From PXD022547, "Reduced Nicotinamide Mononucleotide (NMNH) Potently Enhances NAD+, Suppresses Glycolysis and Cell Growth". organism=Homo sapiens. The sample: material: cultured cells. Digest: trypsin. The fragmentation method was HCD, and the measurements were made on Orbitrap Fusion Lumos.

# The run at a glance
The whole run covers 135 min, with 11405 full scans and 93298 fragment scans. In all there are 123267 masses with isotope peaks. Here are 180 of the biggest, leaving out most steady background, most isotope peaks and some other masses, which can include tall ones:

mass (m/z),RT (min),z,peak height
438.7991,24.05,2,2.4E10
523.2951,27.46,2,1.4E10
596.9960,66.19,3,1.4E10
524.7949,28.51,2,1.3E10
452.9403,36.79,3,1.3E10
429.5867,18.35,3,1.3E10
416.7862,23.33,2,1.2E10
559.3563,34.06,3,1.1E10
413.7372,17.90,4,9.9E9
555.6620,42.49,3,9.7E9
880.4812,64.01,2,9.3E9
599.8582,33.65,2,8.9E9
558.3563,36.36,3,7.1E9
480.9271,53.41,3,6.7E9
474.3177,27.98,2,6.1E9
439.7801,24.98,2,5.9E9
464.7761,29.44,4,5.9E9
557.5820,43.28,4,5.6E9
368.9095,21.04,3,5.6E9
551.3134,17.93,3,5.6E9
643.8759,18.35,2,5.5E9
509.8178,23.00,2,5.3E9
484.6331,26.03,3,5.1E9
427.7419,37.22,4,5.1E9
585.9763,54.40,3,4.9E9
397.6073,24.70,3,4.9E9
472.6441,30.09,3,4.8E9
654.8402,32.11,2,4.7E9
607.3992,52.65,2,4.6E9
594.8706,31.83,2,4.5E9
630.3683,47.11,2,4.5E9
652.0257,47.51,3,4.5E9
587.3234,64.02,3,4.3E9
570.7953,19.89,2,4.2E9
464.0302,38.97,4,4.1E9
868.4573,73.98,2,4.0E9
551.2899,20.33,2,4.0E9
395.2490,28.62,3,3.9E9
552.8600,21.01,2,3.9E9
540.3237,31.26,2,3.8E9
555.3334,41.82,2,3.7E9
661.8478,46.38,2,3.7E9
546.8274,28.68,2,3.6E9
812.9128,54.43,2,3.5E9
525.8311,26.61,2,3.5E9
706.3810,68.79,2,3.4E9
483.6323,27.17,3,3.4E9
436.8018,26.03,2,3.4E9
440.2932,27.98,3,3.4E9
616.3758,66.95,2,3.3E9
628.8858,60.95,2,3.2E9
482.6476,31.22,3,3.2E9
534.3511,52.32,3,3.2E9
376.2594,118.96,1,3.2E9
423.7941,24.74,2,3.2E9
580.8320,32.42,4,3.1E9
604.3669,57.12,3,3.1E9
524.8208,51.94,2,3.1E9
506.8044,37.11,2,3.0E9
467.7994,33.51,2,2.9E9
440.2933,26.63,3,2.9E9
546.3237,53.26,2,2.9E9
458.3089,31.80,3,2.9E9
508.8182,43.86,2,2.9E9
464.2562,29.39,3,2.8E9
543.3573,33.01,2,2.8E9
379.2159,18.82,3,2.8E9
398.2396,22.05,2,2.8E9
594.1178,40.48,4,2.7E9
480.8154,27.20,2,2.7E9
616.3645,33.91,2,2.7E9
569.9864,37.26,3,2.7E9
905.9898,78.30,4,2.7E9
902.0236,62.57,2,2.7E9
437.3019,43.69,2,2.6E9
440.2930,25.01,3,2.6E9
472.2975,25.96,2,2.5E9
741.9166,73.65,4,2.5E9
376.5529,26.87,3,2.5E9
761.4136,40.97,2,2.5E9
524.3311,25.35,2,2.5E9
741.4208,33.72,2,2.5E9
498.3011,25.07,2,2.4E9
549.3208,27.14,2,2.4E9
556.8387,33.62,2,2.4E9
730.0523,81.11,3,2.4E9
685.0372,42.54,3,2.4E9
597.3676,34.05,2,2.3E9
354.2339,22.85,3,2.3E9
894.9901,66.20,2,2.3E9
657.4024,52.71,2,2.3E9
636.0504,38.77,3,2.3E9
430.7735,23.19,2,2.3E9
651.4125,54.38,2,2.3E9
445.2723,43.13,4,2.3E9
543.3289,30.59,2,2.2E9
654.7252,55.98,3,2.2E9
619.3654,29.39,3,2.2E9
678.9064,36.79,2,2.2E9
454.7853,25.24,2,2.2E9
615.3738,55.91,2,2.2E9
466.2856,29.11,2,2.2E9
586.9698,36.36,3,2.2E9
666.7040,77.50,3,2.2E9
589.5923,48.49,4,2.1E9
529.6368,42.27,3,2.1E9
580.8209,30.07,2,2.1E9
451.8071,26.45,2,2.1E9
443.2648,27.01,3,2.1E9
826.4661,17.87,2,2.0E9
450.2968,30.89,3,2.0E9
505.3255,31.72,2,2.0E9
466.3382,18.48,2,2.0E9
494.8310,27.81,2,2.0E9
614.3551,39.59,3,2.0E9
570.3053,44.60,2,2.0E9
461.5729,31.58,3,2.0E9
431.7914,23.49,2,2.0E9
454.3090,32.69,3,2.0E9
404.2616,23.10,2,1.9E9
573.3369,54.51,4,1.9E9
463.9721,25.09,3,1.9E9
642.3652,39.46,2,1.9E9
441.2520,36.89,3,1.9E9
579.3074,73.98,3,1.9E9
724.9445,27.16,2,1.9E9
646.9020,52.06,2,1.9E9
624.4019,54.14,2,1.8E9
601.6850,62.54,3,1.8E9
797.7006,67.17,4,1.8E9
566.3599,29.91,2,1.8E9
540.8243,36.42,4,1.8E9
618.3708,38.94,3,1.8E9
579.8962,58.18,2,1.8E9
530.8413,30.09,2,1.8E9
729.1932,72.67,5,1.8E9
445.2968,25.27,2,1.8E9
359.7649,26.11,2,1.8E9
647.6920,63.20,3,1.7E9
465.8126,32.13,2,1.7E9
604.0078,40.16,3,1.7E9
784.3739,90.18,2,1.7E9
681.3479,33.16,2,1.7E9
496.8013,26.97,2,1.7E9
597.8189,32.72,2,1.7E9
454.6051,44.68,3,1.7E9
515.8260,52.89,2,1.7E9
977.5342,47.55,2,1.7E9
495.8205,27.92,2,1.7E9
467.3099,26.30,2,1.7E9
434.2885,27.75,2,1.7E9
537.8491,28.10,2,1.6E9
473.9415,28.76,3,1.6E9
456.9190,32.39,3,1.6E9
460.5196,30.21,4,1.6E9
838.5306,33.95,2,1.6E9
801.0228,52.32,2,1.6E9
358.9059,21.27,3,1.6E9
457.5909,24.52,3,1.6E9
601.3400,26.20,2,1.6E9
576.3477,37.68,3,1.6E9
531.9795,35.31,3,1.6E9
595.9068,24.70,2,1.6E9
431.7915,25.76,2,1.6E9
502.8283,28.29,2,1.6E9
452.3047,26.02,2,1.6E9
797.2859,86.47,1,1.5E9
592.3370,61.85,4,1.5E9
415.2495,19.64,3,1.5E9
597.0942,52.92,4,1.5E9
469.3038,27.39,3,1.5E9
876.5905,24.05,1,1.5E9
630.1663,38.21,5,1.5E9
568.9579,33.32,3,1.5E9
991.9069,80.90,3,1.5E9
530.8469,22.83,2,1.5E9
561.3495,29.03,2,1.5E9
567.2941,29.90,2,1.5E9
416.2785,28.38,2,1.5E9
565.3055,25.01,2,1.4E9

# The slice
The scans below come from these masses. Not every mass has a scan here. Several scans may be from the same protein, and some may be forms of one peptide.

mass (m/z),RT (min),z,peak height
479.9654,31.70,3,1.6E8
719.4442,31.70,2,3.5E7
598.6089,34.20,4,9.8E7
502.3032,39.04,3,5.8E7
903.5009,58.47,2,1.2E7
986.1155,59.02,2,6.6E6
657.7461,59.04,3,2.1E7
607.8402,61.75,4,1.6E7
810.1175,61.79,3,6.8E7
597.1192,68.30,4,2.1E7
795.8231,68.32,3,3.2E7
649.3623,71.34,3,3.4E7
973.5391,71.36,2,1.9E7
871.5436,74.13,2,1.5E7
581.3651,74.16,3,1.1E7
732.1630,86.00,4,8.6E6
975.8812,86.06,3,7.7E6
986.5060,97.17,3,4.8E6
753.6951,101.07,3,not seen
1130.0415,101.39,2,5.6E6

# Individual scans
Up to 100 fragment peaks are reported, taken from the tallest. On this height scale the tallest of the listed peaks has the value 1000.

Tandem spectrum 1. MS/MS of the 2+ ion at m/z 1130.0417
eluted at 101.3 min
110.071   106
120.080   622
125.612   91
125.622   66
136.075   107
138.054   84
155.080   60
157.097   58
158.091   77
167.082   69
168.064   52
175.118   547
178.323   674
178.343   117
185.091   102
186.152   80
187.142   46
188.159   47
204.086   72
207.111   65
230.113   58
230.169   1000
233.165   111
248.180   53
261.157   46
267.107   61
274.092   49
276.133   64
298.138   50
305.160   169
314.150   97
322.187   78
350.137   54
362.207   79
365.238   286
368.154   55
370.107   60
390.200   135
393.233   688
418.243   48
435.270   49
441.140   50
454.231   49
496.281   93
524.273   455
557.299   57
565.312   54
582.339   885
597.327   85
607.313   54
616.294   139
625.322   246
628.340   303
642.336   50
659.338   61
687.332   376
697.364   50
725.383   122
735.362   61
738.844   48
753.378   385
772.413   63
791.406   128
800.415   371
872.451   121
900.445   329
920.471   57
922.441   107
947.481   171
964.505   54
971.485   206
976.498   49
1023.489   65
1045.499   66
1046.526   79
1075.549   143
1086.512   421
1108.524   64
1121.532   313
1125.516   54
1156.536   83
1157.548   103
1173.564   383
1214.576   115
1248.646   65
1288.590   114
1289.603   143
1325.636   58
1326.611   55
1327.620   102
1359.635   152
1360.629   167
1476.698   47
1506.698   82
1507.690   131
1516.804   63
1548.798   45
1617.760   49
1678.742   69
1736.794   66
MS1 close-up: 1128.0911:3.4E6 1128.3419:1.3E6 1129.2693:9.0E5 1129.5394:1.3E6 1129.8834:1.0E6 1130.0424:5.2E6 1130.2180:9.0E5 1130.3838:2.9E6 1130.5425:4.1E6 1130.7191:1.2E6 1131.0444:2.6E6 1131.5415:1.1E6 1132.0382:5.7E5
Best match: [TMT6plex]-YMTQFADQNFSDFLFR (99%)
Protein: Nuclear pore complex protein Nup133 (NUP133, Q8WUM0)
Fragment annotation: 175.12 [y1], 322.19 [y2], 435.27 [y3], 582.34 [y4], 697.36 [y5], 1045.50 [y8], 1173.56 [y9], 1288.59 [y10], 1359.64 [y11], 1506.70 [y12], 393.23 [b1], 524.27 [b2], 625.32 [b3], 753.38 [b4], 900.45 [b5], 971.49 [b6], 1086.51 [b7], 1214.58 [b8], 158.09 [y1-NH3], 305.16 [y2-NH3], 418.24 [y3-NH3], 565.31 [y4-NH3], 1156.54 [y9-NH3], 607.31 [b3-H2O], 735.36 [b4-H2O], 365.24 [a1], 496.28 [a2], 597.33 [a3], 725.38 [a4], 872.45 [a5], 1121.53 [precursor-NH3++], 230.11 [int. TQ], 233.17 [int. FL-CO], 261.16 [int. FL], 276.13 [int. QF], 120.08 [immonium F], 136.08 [immonium Y], 230.17 [intact tag], 1157.55 [y9-NH3 isotope], 1289.60 [y10 isotope], 1360.63 [y11 isotope], 1507.69 [y12 isotope]

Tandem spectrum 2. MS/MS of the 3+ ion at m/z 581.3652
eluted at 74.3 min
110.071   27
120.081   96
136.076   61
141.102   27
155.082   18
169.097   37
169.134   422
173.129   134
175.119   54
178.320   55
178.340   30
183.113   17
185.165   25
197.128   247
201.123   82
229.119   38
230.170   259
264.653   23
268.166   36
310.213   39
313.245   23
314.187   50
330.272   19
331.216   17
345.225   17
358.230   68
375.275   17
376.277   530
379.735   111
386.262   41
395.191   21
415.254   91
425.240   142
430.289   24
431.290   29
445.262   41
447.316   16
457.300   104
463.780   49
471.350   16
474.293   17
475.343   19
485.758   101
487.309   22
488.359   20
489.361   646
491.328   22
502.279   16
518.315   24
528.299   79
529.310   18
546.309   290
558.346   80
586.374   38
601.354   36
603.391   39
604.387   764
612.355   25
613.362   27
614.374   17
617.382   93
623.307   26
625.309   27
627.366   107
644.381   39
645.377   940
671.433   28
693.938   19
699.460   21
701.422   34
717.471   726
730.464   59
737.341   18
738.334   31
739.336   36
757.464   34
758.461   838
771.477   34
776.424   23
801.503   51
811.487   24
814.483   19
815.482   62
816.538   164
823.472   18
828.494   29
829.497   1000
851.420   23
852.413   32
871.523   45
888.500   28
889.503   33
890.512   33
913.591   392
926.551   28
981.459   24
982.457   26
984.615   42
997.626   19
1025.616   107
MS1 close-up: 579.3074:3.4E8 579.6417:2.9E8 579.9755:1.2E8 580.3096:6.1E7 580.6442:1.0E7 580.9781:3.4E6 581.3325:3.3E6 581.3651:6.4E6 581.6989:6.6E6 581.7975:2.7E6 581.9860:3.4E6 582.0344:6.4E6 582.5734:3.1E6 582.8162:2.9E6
Best match: [TMT6plex]-QSTVLAPVIDLK[TMT6plex] (99%)
Protein: Splicing factor 45 (RBM17, Q96I25)
Fragment annotation: 376.28 [y1], 489.36 [y2], 604.39 [y3], 717.47 [y4], 816.54 [y5], 913.59 [y6], 457.30 [y6++], 358.23 [b1], 445.26 [b2], 546.31 [b3], 645.38 [b4], 758.46 [b5], 829.50 [b6], 926.55 [b7], 1025.62 [b8], 471.35 [y2-H2O], 586.37 [y3-H2O], 699.46 [y4-H2O], 528.30 [b3-H2O], 627.37 [b4-H2O], 811.49 [b6-H2O], 518.32 [a3], 617.38 [a4], 730.46 [a5], 801.50 [a6], 997.63 [a8], 141.10 [int. AP-CO], 169.10 [int. AP], 169.13 [int. PV-CO], 173.13 [int. TV-CO], 183.11 [int. TV-H2O], 197.13 [int. PV], 201.12 [int. TV], 229.12 [int. ID], 268.17 [int. APV], 310.21 [int. PVI], 425.24 [int. PVID], 230.17 [intact tag]

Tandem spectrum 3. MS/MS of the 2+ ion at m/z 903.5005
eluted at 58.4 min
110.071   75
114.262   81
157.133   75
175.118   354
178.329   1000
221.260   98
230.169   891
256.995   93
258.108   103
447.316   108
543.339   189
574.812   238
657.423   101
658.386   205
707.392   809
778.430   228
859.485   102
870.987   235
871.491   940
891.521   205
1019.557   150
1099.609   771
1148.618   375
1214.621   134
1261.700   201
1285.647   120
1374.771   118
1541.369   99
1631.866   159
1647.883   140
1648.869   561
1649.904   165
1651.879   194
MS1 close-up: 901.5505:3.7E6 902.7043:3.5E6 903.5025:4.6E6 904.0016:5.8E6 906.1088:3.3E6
Best match: K[TMT6plex]YADALQEIIQER (75%); or [TMT6plex]-KYADALQEIIQER (25%)
Protein: Sulfide:quinone oxidoreductase, mitochondrial (SQOR, Q9Y6N5)
Fragment annotation, assuming the first: 175.12 [y1], 658.39 [y5], 1099.61 [y9], 1214.62 [y10], 707.39 [b4], 778.43 [b5], 891.52 [b6], 1019.56 [b7], 1148.62 [b8], 574.81 [b8++], 1261.70 [b9], 1374.77 [b10], 1631.87 [b12], 258.11 [int. QE], 230.17 [intact tag]

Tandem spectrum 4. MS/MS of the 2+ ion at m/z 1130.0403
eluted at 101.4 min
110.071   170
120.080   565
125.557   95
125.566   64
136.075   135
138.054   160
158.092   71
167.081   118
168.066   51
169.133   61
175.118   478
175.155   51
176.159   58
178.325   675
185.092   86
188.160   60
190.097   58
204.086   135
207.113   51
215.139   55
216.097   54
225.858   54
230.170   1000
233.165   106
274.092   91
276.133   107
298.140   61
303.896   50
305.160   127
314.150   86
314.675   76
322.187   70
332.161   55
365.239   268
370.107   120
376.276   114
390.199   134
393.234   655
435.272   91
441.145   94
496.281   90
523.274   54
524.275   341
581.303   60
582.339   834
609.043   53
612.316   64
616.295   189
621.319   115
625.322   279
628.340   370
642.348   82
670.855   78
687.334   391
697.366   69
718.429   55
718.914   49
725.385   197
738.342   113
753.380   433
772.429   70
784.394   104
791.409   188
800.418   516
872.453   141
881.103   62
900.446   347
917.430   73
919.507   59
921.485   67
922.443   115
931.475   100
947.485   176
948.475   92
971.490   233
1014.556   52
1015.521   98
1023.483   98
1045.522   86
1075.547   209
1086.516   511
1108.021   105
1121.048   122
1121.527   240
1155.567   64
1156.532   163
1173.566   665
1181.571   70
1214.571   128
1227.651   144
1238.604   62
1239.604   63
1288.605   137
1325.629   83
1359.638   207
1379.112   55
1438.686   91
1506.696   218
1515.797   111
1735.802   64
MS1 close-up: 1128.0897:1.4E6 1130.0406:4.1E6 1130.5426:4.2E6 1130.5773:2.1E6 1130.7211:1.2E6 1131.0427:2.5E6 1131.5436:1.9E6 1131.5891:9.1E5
The same precursor as scan 1 and at about the same time. Recurring here: scan 1's y3, y4, y5, y8, y9, y10, y11 and y12.
Best match: [TMT6plex]-YMTQFADQNFSDFLFR (99%)
Protein: Nuclear pore complex protein Nup133 (NUP133, Q8WUM0)
Fragment annotation: 175.12 [y1], 322.19 [y2], 435.27 [y3], 582.34 [y4], 697.37 [y5], 784.39 [y6], 931.48 [y7], 1045.52 [y8], 1173.57 [y9], 1288.61 [y10], 1359.64 [y11], 1506.70 [y12], 1735.80 [y14], 393.23 [b1], 524.28 [b2], 625.32 [b3], 753.38 [b4], 900.45 [b5], 971.49 [b6], 1086.52 [b7], 1214.57 [b8], 158.09 [y1-NH3], 305.16 [y2-NH3], 1155.57 [y9-H2O], 1156.53 [y9-NH3], 365.24 [a1], 496.28 [a2], 725.39 [a4], 872.45 [a5], 1121.05 [precursor-H2O++], 1121.53 [precursor-NH3++], 276.13 [int. QF], 120.08 [immonium F], 136.08 [immonium Y], 230.17 [intact tag]

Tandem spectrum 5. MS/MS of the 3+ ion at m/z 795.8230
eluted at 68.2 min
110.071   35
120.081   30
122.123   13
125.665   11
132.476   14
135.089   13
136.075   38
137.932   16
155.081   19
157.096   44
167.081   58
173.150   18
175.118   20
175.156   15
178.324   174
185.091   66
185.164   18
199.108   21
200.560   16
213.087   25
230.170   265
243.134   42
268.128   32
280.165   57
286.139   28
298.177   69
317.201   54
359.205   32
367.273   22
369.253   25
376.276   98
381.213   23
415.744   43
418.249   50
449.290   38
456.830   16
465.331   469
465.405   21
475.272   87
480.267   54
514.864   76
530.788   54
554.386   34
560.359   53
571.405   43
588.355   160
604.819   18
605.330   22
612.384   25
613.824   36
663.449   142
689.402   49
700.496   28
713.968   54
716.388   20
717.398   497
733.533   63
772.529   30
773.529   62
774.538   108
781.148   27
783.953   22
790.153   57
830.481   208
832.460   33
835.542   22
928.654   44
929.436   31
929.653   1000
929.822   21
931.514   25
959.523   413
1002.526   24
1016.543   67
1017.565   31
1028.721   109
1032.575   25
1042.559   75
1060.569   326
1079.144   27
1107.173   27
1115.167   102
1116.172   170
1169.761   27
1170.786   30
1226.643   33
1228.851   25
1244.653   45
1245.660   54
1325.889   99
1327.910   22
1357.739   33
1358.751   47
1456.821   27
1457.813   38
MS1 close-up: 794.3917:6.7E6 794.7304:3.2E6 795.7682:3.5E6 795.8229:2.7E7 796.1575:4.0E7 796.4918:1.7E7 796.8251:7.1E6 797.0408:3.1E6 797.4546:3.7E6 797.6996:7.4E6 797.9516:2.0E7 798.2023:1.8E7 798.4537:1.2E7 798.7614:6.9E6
Best match: [TMT6plex]-STGLELETPSLVPVK[TMT6plex]K[TMT6plex] (99%)
Protein: Serine/threonine-protein phosphatase 1 regulatory subunit 10 (PPP1R10, Q96QC0)
Fragment annotation: 376.28 [y1], 733.53 [y2], 367.27 [y2++], 929.65 [y4], 465.33 [y4++], 1028.72 [y5], 514.86 [y5++], 571.41 [y6++], 1325.89 [y8], 663.45 [y8++], 713.97 [y9++], 317.20 [b1], 418.25 [b2], 475.27 [b3], 588.36 [b4], 717.40 [b5], 830.48 [b6], 959.52 [b7], 1060.57 [b8], 1244.65 [b10], 1357.74 [b11], 1042.56 [b8-H2O], 1226.64 [b10-H2O], 560.36 [a4], 689.40 [a5], 1032.58 [a8], 790.15 [precursor-NH3+++], 157.10 [int. PS-CO], 167.08 [int. PS-H2O], 185.09 [int. PS], 199.11 [int. TP], 243.13 [int. LE], 268.13 [int. TPS-H2O], 280.17 [int. PSL-H2O], 286.14 [int. TPS], 298.18 [int. PSL], 554.39 [int. PVK[TMT6plex]], 230.17 [intact tag], 1245.66 [b10 isotope], 1358.75 [b11 isotope]

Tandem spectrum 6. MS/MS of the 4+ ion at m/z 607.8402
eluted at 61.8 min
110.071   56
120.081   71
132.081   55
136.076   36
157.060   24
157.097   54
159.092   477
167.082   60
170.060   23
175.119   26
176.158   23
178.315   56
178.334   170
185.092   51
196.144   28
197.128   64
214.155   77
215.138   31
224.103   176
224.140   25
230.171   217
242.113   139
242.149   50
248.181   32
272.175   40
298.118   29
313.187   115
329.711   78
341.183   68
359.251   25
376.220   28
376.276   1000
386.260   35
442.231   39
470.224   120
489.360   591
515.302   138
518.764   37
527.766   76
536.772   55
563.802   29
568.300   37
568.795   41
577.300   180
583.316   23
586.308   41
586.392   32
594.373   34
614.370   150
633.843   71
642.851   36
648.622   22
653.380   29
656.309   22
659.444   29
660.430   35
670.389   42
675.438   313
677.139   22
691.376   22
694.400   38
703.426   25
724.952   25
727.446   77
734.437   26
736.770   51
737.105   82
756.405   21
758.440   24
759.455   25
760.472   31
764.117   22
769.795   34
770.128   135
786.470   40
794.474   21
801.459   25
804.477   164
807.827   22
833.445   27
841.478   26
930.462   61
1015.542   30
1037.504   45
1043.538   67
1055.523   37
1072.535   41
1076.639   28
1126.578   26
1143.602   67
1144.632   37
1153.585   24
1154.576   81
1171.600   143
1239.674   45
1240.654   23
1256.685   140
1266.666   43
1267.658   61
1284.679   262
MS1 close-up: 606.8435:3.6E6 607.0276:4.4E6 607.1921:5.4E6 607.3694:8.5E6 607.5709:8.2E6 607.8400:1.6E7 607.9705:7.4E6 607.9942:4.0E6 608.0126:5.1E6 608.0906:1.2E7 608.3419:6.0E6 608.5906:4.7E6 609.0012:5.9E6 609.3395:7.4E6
Best match: QLSSSGRPTASVIPSGVEWIK[TMT6plex] (90%)
Protein: Sulfide:quinone oxidoreductase, mitochondrial (SQOR, Q9Y6N5)
Fragment annotation: 376.28 [y1], 489.36 [y2], 675.44 [y3], 804.48 [y4], 242.15 [b2], 1072.54 [b11], 536.77 [b11++], 1171.60 [b12], 586.31 [b12++], 1284.68 [b13], 642.85 [b13++], 691.38 [b14++], 359.25 [y1-NH3], 329.71 [y3-NH3++], 786.47 [y4-H2O], 515.30 [y7-H2O++], 670.39 [y10-NH3++], 224.14 [b2-H2O], 1055.52 [b11-NH3], 527.77 [b11-H2O++], 1153.59 [b12-H2O], 1154.58 [b12-NH3], 577.30 [b12-H2O++], 1266.67 [b13-H2O], 1267.66 [b13-NH3], 633.84 [b13-H2O++], 214.16 [a2], 157.10 [int. GV], 167.08 [int. PS-H2O], 185.09 [int. PS], 224.10 [int. PSG-H2O], 242.11 [int. PSG], 341.18 [int. PSGV], 470.22 [int. PSGVE], 159.09 [immonium W], 230.17 [intact tag]

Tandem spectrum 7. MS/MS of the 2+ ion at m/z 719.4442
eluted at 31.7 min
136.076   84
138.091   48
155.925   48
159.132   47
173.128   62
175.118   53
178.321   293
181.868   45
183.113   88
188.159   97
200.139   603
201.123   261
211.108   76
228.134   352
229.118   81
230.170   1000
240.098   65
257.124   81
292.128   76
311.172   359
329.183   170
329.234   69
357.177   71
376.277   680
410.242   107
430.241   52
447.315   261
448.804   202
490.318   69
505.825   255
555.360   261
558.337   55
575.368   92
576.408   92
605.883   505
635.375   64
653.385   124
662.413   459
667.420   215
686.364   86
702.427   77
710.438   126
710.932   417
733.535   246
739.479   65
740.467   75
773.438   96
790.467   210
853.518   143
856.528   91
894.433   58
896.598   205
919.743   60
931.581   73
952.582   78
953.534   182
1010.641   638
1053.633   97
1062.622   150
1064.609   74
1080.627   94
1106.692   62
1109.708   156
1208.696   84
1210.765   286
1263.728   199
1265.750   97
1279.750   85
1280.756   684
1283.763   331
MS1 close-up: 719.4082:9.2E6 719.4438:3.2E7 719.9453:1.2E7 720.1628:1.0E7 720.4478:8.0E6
Best match: NLTVNYK[TMT6plex]K[TMT6plex] (99%)
Protein: Sulfide:quinone oxidoreductase, mitochondrial (SQOR, Q9Y6N5)
Fragment annotation: 376.28 [y1], 733.54 [y2], 896.60 [y3], 1010.64 [y4], 505.83 [y4++], 1109.71 [y5], 555.36 [y5++], 1210.77 [y6], 605.88 [y6++], 228.13 [b2], 329.18 [b3], 1062.62 [b7], 211.11 [b2-NH3], 311.17 [b3-H2O], 410.24 [b4-H2O], 200.14 [a2], 710.44 [precursor-H2O++], 710.93 [precursor-NH3++], 173.13 [int. TV-CO], 183.11 [int. TV-H2O], 201.12 [int. TV], 635.38 [int. NYK[TMT6plex]], 136.08 [immonium Y], 230.17 [intact tag]

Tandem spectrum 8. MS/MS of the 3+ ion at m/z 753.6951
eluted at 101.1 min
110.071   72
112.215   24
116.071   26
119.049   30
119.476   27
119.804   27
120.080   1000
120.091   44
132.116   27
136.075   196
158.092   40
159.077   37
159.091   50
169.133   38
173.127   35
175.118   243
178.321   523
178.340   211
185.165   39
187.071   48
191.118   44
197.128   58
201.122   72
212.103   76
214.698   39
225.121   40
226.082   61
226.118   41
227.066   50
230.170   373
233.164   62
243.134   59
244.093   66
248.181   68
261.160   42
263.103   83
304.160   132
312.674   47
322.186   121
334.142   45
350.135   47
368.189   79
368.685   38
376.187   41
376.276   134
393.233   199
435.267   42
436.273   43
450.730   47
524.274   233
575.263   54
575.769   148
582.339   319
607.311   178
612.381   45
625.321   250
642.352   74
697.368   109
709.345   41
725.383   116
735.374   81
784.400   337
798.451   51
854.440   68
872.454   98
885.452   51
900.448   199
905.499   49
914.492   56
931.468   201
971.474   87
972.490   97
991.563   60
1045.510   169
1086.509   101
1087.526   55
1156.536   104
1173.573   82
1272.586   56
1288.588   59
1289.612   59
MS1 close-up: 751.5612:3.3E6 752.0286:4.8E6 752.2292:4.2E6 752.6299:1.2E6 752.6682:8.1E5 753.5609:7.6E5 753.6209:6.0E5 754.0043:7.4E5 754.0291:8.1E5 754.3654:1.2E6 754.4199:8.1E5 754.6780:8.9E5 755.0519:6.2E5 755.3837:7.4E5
Same neutral mass as scan 4, at another charge and at about the same time. Shared peaks include scan 4's y3, y4, y5, y6, y7, y8, y9 and y10.
Best match: [TMT6plex]-YMTQFADQNFSDFLFR (99%)
Protein: Nuclear pore complex protein Nup133 (NUP133, Q8WUM0)
Fragment annotation: 175.12 [y1], 322.19 [y2], 435.27 [y3], 582.34 [y4], 697.37 [y5], 784.40 [y6], 931.47 [y7], 1045.51 [y8], 1173.57 [y9], 1288.59 [y10], 393.23 [b1], 524.27 [b2], 625.32 [b3], 900.45 [b5], 971.47 [b6], 1086.51 [b7], 158.09 [y1-NH3], 1156.54 [y9-NH3], 607.31 [b3-H2O], 735.37 [b4-H2O], 872.45 [a5], 159.08 [int. AD-CO], 187.07 [int. AD], 233.16 [int. FL-CO], 244.09 [int. DQ], 261.16 [int. FL], 263.10 [int. DF], 334.14 [int. FAD], 350.14 [int. FSD], 376.19 [int. DFL], 120.08 [immonium F], 136.08 [immonium Y], 230.17 [intact tag]

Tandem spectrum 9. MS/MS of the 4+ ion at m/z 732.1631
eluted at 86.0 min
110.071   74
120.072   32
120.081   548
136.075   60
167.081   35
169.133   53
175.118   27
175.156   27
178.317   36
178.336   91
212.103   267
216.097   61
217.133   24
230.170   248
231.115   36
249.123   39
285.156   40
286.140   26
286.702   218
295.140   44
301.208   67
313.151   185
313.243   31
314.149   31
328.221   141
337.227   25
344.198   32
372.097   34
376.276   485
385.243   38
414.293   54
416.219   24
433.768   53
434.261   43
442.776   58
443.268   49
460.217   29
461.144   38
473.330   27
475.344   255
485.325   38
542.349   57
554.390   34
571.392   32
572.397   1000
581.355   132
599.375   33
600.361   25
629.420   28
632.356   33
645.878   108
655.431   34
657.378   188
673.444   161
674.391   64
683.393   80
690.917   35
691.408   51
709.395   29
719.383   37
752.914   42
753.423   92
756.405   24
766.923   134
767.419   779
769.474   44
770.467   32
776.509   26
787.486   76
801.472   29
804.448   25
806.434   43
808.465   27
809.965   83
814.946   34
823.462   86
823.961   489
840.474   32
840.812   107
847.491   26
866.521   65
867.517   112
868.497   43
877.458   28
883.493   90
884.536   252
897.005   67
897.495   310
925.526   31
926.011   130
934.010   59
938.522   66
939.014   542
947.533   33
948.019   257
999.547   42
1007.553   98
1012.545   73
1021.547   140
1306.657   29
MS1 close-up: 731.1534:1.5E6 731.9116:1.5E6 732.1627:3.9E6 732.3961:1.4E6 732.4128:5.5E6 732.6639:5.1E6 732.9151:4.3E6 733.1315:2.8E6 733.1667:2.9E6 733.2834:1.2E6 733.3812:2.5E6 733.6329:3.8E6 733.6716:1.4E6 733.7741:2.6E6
Best match: [TMT6plex]-ALQDFK[TMT6plex]EGN[Deamidated]AIFTFPNTPVK[TMT6plex] (95%)
Protein: Sulfide:quinone oxidoreductase, mitochondrial (SQOR, Q9Y6N5)
Fragment annotation: 376.28 [y1], 475.34 [y2], 572.40 [y3], 286.70 [y3++], 673.44 [y4], 337.23 [y4++], 787.49 [y5], 884.54 [y6], 442.78 [y6++], 301.21 [b1], 414.29 [b2], 542.35 [b3], 657.38 [b4], 804.45 [b5], 581.36 [b6++], 645.88 [b7++], 674.39 [b8++], 767.42 [b10++], 823.96 [b11++], 897.50 [b12++], 948.02 [b13++], 1021.55 [b14++], 554.39 [y3-H2O], 655.43 [y4-H2O], 328.22 [y4-H2O++], 769.47 [y5-H2O], 770.47 [y5-NH3], 385.24 [y5-H2O++], 866.52 [y6-H2O], 867.52 [y6-NH3], 433.77 [y6-H2O++], 434.26 [y6-NH3++], 939.01 [b13-H2O++], 1012.55 [b14-H2O++], 212.10 [int. PN], 216.10 [int. NT], 231.12 [int. FT-H2O], 249.12 [int. FT], 295.14 [int. PNT-H2O], 313.15 [int. PNT], 460.22 [int. TFPN], 120.08 [immonium F], 230.17 [intact tag]

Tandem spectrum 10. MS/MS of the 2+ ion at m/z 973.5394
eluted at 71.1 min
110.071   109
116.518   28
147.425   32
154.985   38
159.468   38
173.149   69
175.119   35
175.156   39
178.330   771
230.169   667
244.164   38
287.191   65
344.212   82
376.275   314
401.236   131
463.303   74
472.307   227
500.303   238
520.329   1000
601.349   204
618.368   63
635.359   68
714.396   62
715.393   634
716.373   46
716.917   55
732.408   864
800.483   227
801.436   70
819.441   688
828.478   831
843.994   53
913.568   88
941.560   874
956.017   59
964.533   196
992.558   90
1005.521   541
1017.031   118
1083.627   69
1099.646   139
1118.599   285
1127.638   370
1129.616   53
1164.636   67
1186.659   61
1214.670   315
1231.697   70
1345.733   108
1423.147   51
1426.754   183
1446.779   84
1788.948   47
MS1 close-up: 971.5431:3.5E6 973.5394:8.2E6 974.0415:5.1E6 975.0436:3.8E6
Best match: [TMT6plex]-GGGVTNLLWSPDGSK[TMT6plex] (99%)
Protein: Aladin (AAAS, Q9NRG9)
Fragment annotation: 376.28 [y1], 463.30 [y2], 520.33 [y3], 635.36 [y4], 732.41 [y5], 819.44 [y6], 1005.52 [y7], 1118.60 [y8], 1231.70 [y9], 1345.73 [y10], 1446.78 [y11], 287.19 [b1], 344.21 [b2], 401.24 [b3], 500.30 [b4], 601.35 [b5], 715.39 [b6], 828.48 [b7], 941.56 [b8], 1127.64 [b9], 1214.67 [b10], 1426.75 [b12], 714.40 [y5-H2O], 801.44 [y6-H2O], 472.31 [a4], 800.48 [a7], 913.57 [a8], 1099.65 [a9], 964.53 [precursor-H2O++], 230.17 [intact tag]

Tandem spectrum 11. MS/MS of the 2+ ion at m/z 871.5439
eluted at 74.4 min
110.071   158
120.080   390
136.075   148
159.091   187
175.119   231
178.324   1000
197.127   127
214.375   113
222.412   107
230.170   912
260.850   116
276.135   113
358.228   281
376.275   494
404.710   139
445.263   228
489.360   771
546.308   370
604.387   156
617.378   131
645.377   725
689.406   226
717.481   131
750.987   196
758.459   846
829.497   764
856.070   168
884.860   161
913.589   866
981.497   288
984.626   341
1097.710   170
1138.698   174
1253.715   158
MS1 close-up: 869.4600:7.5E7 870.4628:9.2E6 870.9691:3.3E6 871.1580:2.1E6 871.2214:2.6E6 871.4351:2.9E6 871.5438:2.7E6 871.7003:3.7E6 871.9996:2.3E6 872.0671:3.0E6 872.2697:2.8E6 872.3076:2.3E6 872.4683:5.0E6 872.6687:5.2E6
Same neutral mass as scan 2, at another charge and at about the same time. Recurring here: that scan's b3, b4, b5, b6, y1, y2, y3 and y6.
Best match: [TMT6plex]-QSTVLAPVIDLK[TMT6plex] (99%)
Protein: Splicing factor 45 (RBM17, Q96I25)
Fragment annotation: 376.28 [y1], 489.36 [y2], 604.39 [y3], 913.59 [y6], 984.63 [y7], 1097.71 [y8], 358.23 [b1], 445.26 [b2], 546.31 [b3], 645.38 [b4], 758.46 [b5], 829.50 [b6], 1138.70 [b9], 617.38 [a4], 197.13 [int. PV], 230.17 [intact tag]

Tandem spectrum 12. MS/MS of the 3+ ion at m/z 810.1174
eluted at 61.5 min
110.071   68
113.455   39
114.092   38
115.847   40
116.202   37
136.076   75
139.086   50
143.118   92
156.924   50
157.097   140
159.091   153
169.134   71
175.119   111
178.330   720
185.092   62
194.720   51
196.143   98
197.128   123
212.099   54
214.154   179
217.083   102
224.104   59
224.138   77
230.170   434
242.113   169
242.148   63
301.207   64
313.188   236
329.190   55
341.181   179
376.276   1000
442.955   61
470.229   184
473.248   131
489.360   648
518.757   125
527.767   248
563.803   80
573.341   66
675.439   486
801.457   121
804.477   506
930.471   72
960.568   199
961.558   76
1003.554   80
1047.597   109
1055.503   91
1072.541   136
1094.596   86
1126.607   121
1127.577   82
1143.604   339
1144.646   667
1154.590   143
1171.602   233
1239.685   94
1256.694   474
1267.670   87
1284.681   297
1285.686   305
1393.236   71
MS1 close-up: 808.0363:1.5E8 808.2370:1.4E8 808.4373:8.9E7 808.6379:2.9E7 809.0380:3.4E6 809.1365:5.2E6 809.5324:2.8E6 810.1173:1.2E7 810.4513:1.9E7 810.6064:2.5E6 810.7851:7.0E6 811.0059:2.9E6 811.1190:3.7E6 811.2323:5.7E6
Same neutral mass as scan 6, in a different charge state and at about the same time. Shared peaks include scan 6's b2, b11, b12, b13, y1, y2, y3 and y4.
Best match: QLSSSGRPTASVIPSGVEWIK[TMT6plex] (99%)
Protein: Sulfide:quinone oxidoreductase, mitochondrial (SQOR, Q9Y6N5)
Fragment annotation: 376.28 [y1], 489.36 [y2], 675.44 [y3], 804.48 [y4], 960.57 [y6], 1047.60 [y7], 1144.65 [y8], 242.15 [b2], 1072.54 [b11], 1171.60 [b12], 1284.68 [b13], 224.14 [b2-H2O], 1055.50 [b11-NH3], 527.77 [b11-H2O++], 1154.59 [b12-NH3], 1267.67 [b13-NH3], 214.15 [a2], 1143.60 [a12], 1256.69 [a13], 157.10 [int. GV], 185.09 [int. PS], 224.10 [int. PSG-H2O], 242.11 [int. PSG], 341.18 [int. PSGV], 159.09 [immonium W], 230.17 [intact tag], 1285.69 [b13 isotope]

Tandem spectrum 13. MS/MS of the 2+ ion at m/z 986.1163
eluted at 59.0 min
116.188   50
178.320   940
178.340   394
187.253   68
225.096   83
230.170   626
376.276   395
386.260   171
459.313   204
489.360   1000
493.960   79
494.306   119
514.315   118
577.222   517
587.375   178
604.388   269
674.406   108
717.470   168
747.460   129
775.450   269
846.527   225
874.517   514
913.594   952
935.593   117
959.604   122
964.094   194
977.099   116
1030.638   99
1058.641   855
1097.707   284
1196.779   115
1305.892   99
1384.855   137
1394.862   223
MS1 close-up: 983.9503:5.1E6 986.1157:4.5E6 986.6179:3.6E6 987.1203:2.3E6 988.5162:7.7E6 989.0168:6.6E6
Compared with scan 2, the neutral mass is about 229.14 Da heavier. Shared peaks include that scan's y1, y2, y3, y4 and y6. Shifted by that mass: that scan's b1 to 587.38 (b3 here), b2 to 674.41 (b4 here), b3 to 775.45 (b5 here), b4 to 874.52 (b6 here), b6 to 1058.64 (b8 here).
Best match: TK[TMT6plex]QSTVLAPVIDLK[TMT6plex] (99%)
Protein: Splicing factor 45 (RBM17, Q96I25)
Fragment annotation: 376.28 [y1], 489.36 [y2], 604.39 [y3], 717.47 [y4], 913.59 [y6], 1097.71 [y8], 1196.78 [y9], 1384.86 [y11], 935.59 [y13++], 459.31 [b2], 587.38 [b3], 674.41 [b4], 775.45 [b5], 874.52 [b6], 494.31 [b7++], 1058.64 [b8], 747.46 [a5], 846.53 [a6], 230.17 [intact tag]

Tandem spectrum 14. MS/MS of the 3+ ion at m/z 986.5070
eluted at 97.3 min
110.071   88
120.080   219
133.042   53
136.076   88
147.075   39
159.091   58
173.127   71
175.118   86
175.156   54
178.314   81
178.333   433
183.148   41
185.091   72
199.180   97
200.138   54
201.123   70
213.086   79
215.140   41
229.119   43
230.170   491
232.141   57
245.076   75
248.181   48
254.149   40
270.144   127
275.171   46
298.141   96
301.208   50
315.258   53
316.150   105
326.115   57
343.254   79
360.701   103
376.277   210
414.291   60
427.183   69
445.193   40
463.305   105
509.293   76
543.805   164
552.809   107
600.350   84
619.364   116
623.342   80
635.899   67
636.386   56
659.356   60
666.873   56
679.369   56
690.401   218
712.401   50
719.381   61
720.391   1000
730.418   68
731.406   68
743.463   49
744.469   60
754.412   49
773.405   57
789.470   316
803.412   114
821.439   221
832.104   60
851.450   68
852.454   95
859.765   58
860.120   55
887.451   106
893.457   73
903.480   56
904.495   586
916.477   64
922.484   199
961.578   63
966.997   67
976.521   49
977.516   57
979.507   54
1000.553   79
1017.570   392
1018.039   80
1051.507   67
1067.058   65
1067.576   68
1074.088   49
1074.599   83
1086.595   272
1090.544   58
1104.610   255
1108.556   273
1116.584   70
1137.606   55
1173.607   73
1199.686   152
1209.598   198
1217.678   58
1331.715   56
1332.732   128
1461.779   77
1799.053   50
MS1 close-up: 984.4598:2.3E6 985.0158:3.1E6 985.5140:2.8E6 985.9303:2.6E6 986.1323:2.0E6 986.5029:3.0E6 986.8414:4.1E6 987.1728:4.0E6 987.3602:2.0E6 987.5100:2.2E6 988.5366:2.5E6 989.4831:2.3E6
Best match: [TMT6plex]-LFEAVDLSIDESSLTGETTPC[Carbamidomethyl]SK[TMT6plex] (99%)
Protein: Calcium-transporting ATPase type 2C member 1 (ATP2C1, P98194)
Fragment annotation: 376.28 [y1], 463.31 [y2], 623.34 [y3], 720.39 [y4], 360.70 [y4++], 821.44 [y5], 922.48 [y6], 1108.56 [y8], 1209.60 [y9], 343.25 [b1], 619.36 [b3], 690.40 [b4], 789.47 [b5], 904.50 [b6], 1017.57 [b7], 1104.61 [b8], 1217.68 [b9], 1332.73 [b10], 1461.78 [b11], 1090.54 [y8-H2O], 1086.60 [b8-H2O], 1199.69 [b9-H2O], 315.26 [a1], 173.13 [int. LS-CO], 201.12 [int. LS], 215.14 [int. LT], 229.12 [int. DL], 245.08 [int. DE], 298.14 [int. DLS-H2O], 316.15 [int. DLS], 445.19 [int. SIDE], 120.08 [immonium F], 133.04 [immonium C(cam)], 230.17 [intact tag]

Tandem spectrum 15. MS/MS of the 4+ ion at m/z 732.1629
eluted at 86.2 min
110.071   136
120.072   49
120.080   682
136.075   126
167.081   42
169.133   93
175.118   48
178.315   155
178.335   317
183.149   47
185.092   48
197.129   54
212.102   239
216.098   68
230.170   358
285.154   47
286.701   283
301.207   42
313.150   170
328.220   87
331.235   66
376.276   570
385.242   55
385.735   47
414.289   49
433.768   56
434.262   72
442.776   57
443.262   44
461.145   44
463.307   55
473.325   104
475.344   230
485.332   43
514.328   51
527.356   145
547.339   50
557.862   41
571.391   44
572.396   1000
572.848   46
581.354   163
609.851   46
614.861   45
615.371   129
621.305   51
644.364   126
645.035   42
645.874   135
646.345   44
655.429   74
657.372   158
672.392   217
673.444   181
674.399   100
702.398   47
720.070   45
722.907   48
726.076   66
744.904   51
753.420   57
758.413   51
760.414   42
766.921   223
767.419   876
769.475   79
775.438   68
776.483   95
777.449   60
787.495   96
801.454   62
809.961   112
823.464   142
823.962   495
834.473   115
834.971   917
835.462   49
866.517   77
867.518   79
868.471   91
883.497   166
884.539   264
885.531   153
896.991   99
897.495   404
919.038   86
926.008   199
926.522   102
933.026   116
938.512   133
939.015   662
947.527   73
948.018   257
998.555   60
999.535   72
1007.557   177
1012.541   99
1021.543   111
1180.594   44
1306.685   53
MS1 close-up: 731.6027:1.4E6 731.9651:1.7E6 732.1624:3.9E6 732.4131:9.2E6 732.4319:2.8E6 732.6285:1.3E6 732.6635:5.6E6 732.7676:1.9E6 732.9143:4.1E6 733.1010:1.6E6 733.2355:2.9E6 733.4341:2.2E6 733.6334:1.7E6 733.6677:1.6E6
Same precursor as scan 9 and at about the same time. Recurring here: scan 9's y1, y2, y3, y3++, y4, y5, y6 and y6++.
Best match: [TMT6plex]-ALQDFK[TMT6plex]EGN[Deamidated]AIFTFPNTPVK[TMT6plex] (95%)
Protein: Sulfide:quinone oxidoreductase, mitochondrial (SQOR, Q9Y6N5)
Fragment annotation: 376.28 [y1], 475.34 [y2], 572.40 [y3], 286.70 [y3++], 673.44 [y4], 787.50 [y5], 884.54 [y6], 442.78 [y6++], 301.21 [b1], 414.29 [b2], 657.37 [b4], 581.35 [b6++], 645.87 [b7++], 767.42 [b10++], 823.96 [b11++], 897.50 [b12++], 948.02 [b13++], 1021.54 [b14++], 655.43 [y4-H2O], 328.22 [y4-H2O++], 769.48 [y5-H2O], 385.24 [y5-H2O++], 385.74 [y5-NH3++], 867.52 [y6-NH3], 433.77 [y6-H2O++], 434.26 [y6-NH3++], 572.85 [b6-NH3++], 758.41 [b10-H2O++], 939.02 [b13-H2O++], 1012.54 [b14-H2O++], 169.13 [int. PV-CO], 197.13 [int. PV], 212.10 [int. PN], 216.10 [int. NT], 313.15 [int. PNT], 120.08 [immonium F], 230.17 [intact tag]

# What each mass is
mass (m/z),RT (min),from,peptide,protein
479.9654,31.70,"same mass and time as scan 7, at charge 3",NLTVNYK[TMT6plex]K[TMT6plex],SQOR
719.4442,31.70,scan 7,NLTVNYK[TMT6plex]K[TMT6plex],SQOR
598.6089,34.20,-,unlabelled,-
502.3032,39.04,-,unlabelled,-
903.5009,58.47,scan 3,K[TMT6plex]YADALQEIIQER (site uncertain),SQOR
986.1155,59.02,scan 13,TK[TMT6plex]QSTVLAPVIDLK[TMT6plex],RBM17
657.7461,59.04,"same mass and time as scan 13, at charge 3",TK[TMT6plex]QSTVLAPVIDLK[TMT6plex],RBM17
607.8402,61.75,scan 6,QLSSSGRPTASVIPSGVEWIK[TMT6plex],SQOR
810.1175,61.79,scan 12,QLSSSGRPTASVIPSGVEWIK[TMT6plex],SQOR
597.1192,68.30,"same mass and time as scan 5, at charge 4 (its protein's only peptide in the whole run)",[TMT6plex]-STGLELETPSLVPVK[TMT6plex]K[TMT6plex],PPP1R10 (rests on one peptide)
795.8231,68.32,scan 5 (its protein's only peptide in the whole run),[TMT6plex]-STGLELETPSLVPVK[TMT6plex]K[TMT6plex],PPP1R10 (rests on one peptide)
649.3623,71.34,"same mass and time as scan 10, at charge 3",[TMT6plex]-GGGVTNLLWSPDGSK[TMT6plex],AAAS
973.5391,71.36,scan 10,[TMT6plex]-GGGVTNLLWSPDGSK[TMT6plex],AAAS
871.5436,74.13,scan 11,[TMT6plex]-QSTVLAPVIDLK[TMT6plex],RBM17
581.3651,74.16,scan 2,[TMT6plex]-QSTVLAPVIDLK[TMT6plex],RBM17
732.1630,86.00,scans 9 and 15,[TMT6plex]-ALQDFK[TMT6plex]EGN[Deamidated]AIFTFPNTPVK[TMT6plex],SQOR
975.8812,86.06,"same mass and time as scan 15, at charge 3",[TMT6plex]-ALQDFK[TMT6plex]EGN[Deamidated]AIFTFPNTPVK[TMT6plex],SQOR
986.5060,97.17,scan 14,[TMT6plex]-LFEAVDLSIDESSLTGETTPC[Carbamidomethyl]SK[TMT6plex],ATP2C1
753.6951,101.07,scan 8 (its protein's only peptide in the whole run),[TMT6plex]-YMTQFADQNFSDFLFR,NUP133 (rests on one peptide)
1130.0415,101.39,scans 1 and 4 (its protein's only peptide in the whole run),[TMT6plex]-YMTQFADQNFSDFLFR,NUP133 (rests on one peptide)

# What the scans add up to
- Scans 2, 11 and 13: 2 peptides of Splicing factor 45 (RBM17, Q96I25). These scans cover residues 45-58 of its 401 residues.
- Scans 3, 6, 7, 9, 12 and 15: 4 peptides of Sulfide:quinone oxidoreductase, mitochondrial (SQOR, Q9Y6N5). These scans cover residues 95-115, 181-200 and 241-261 of its 450 residues.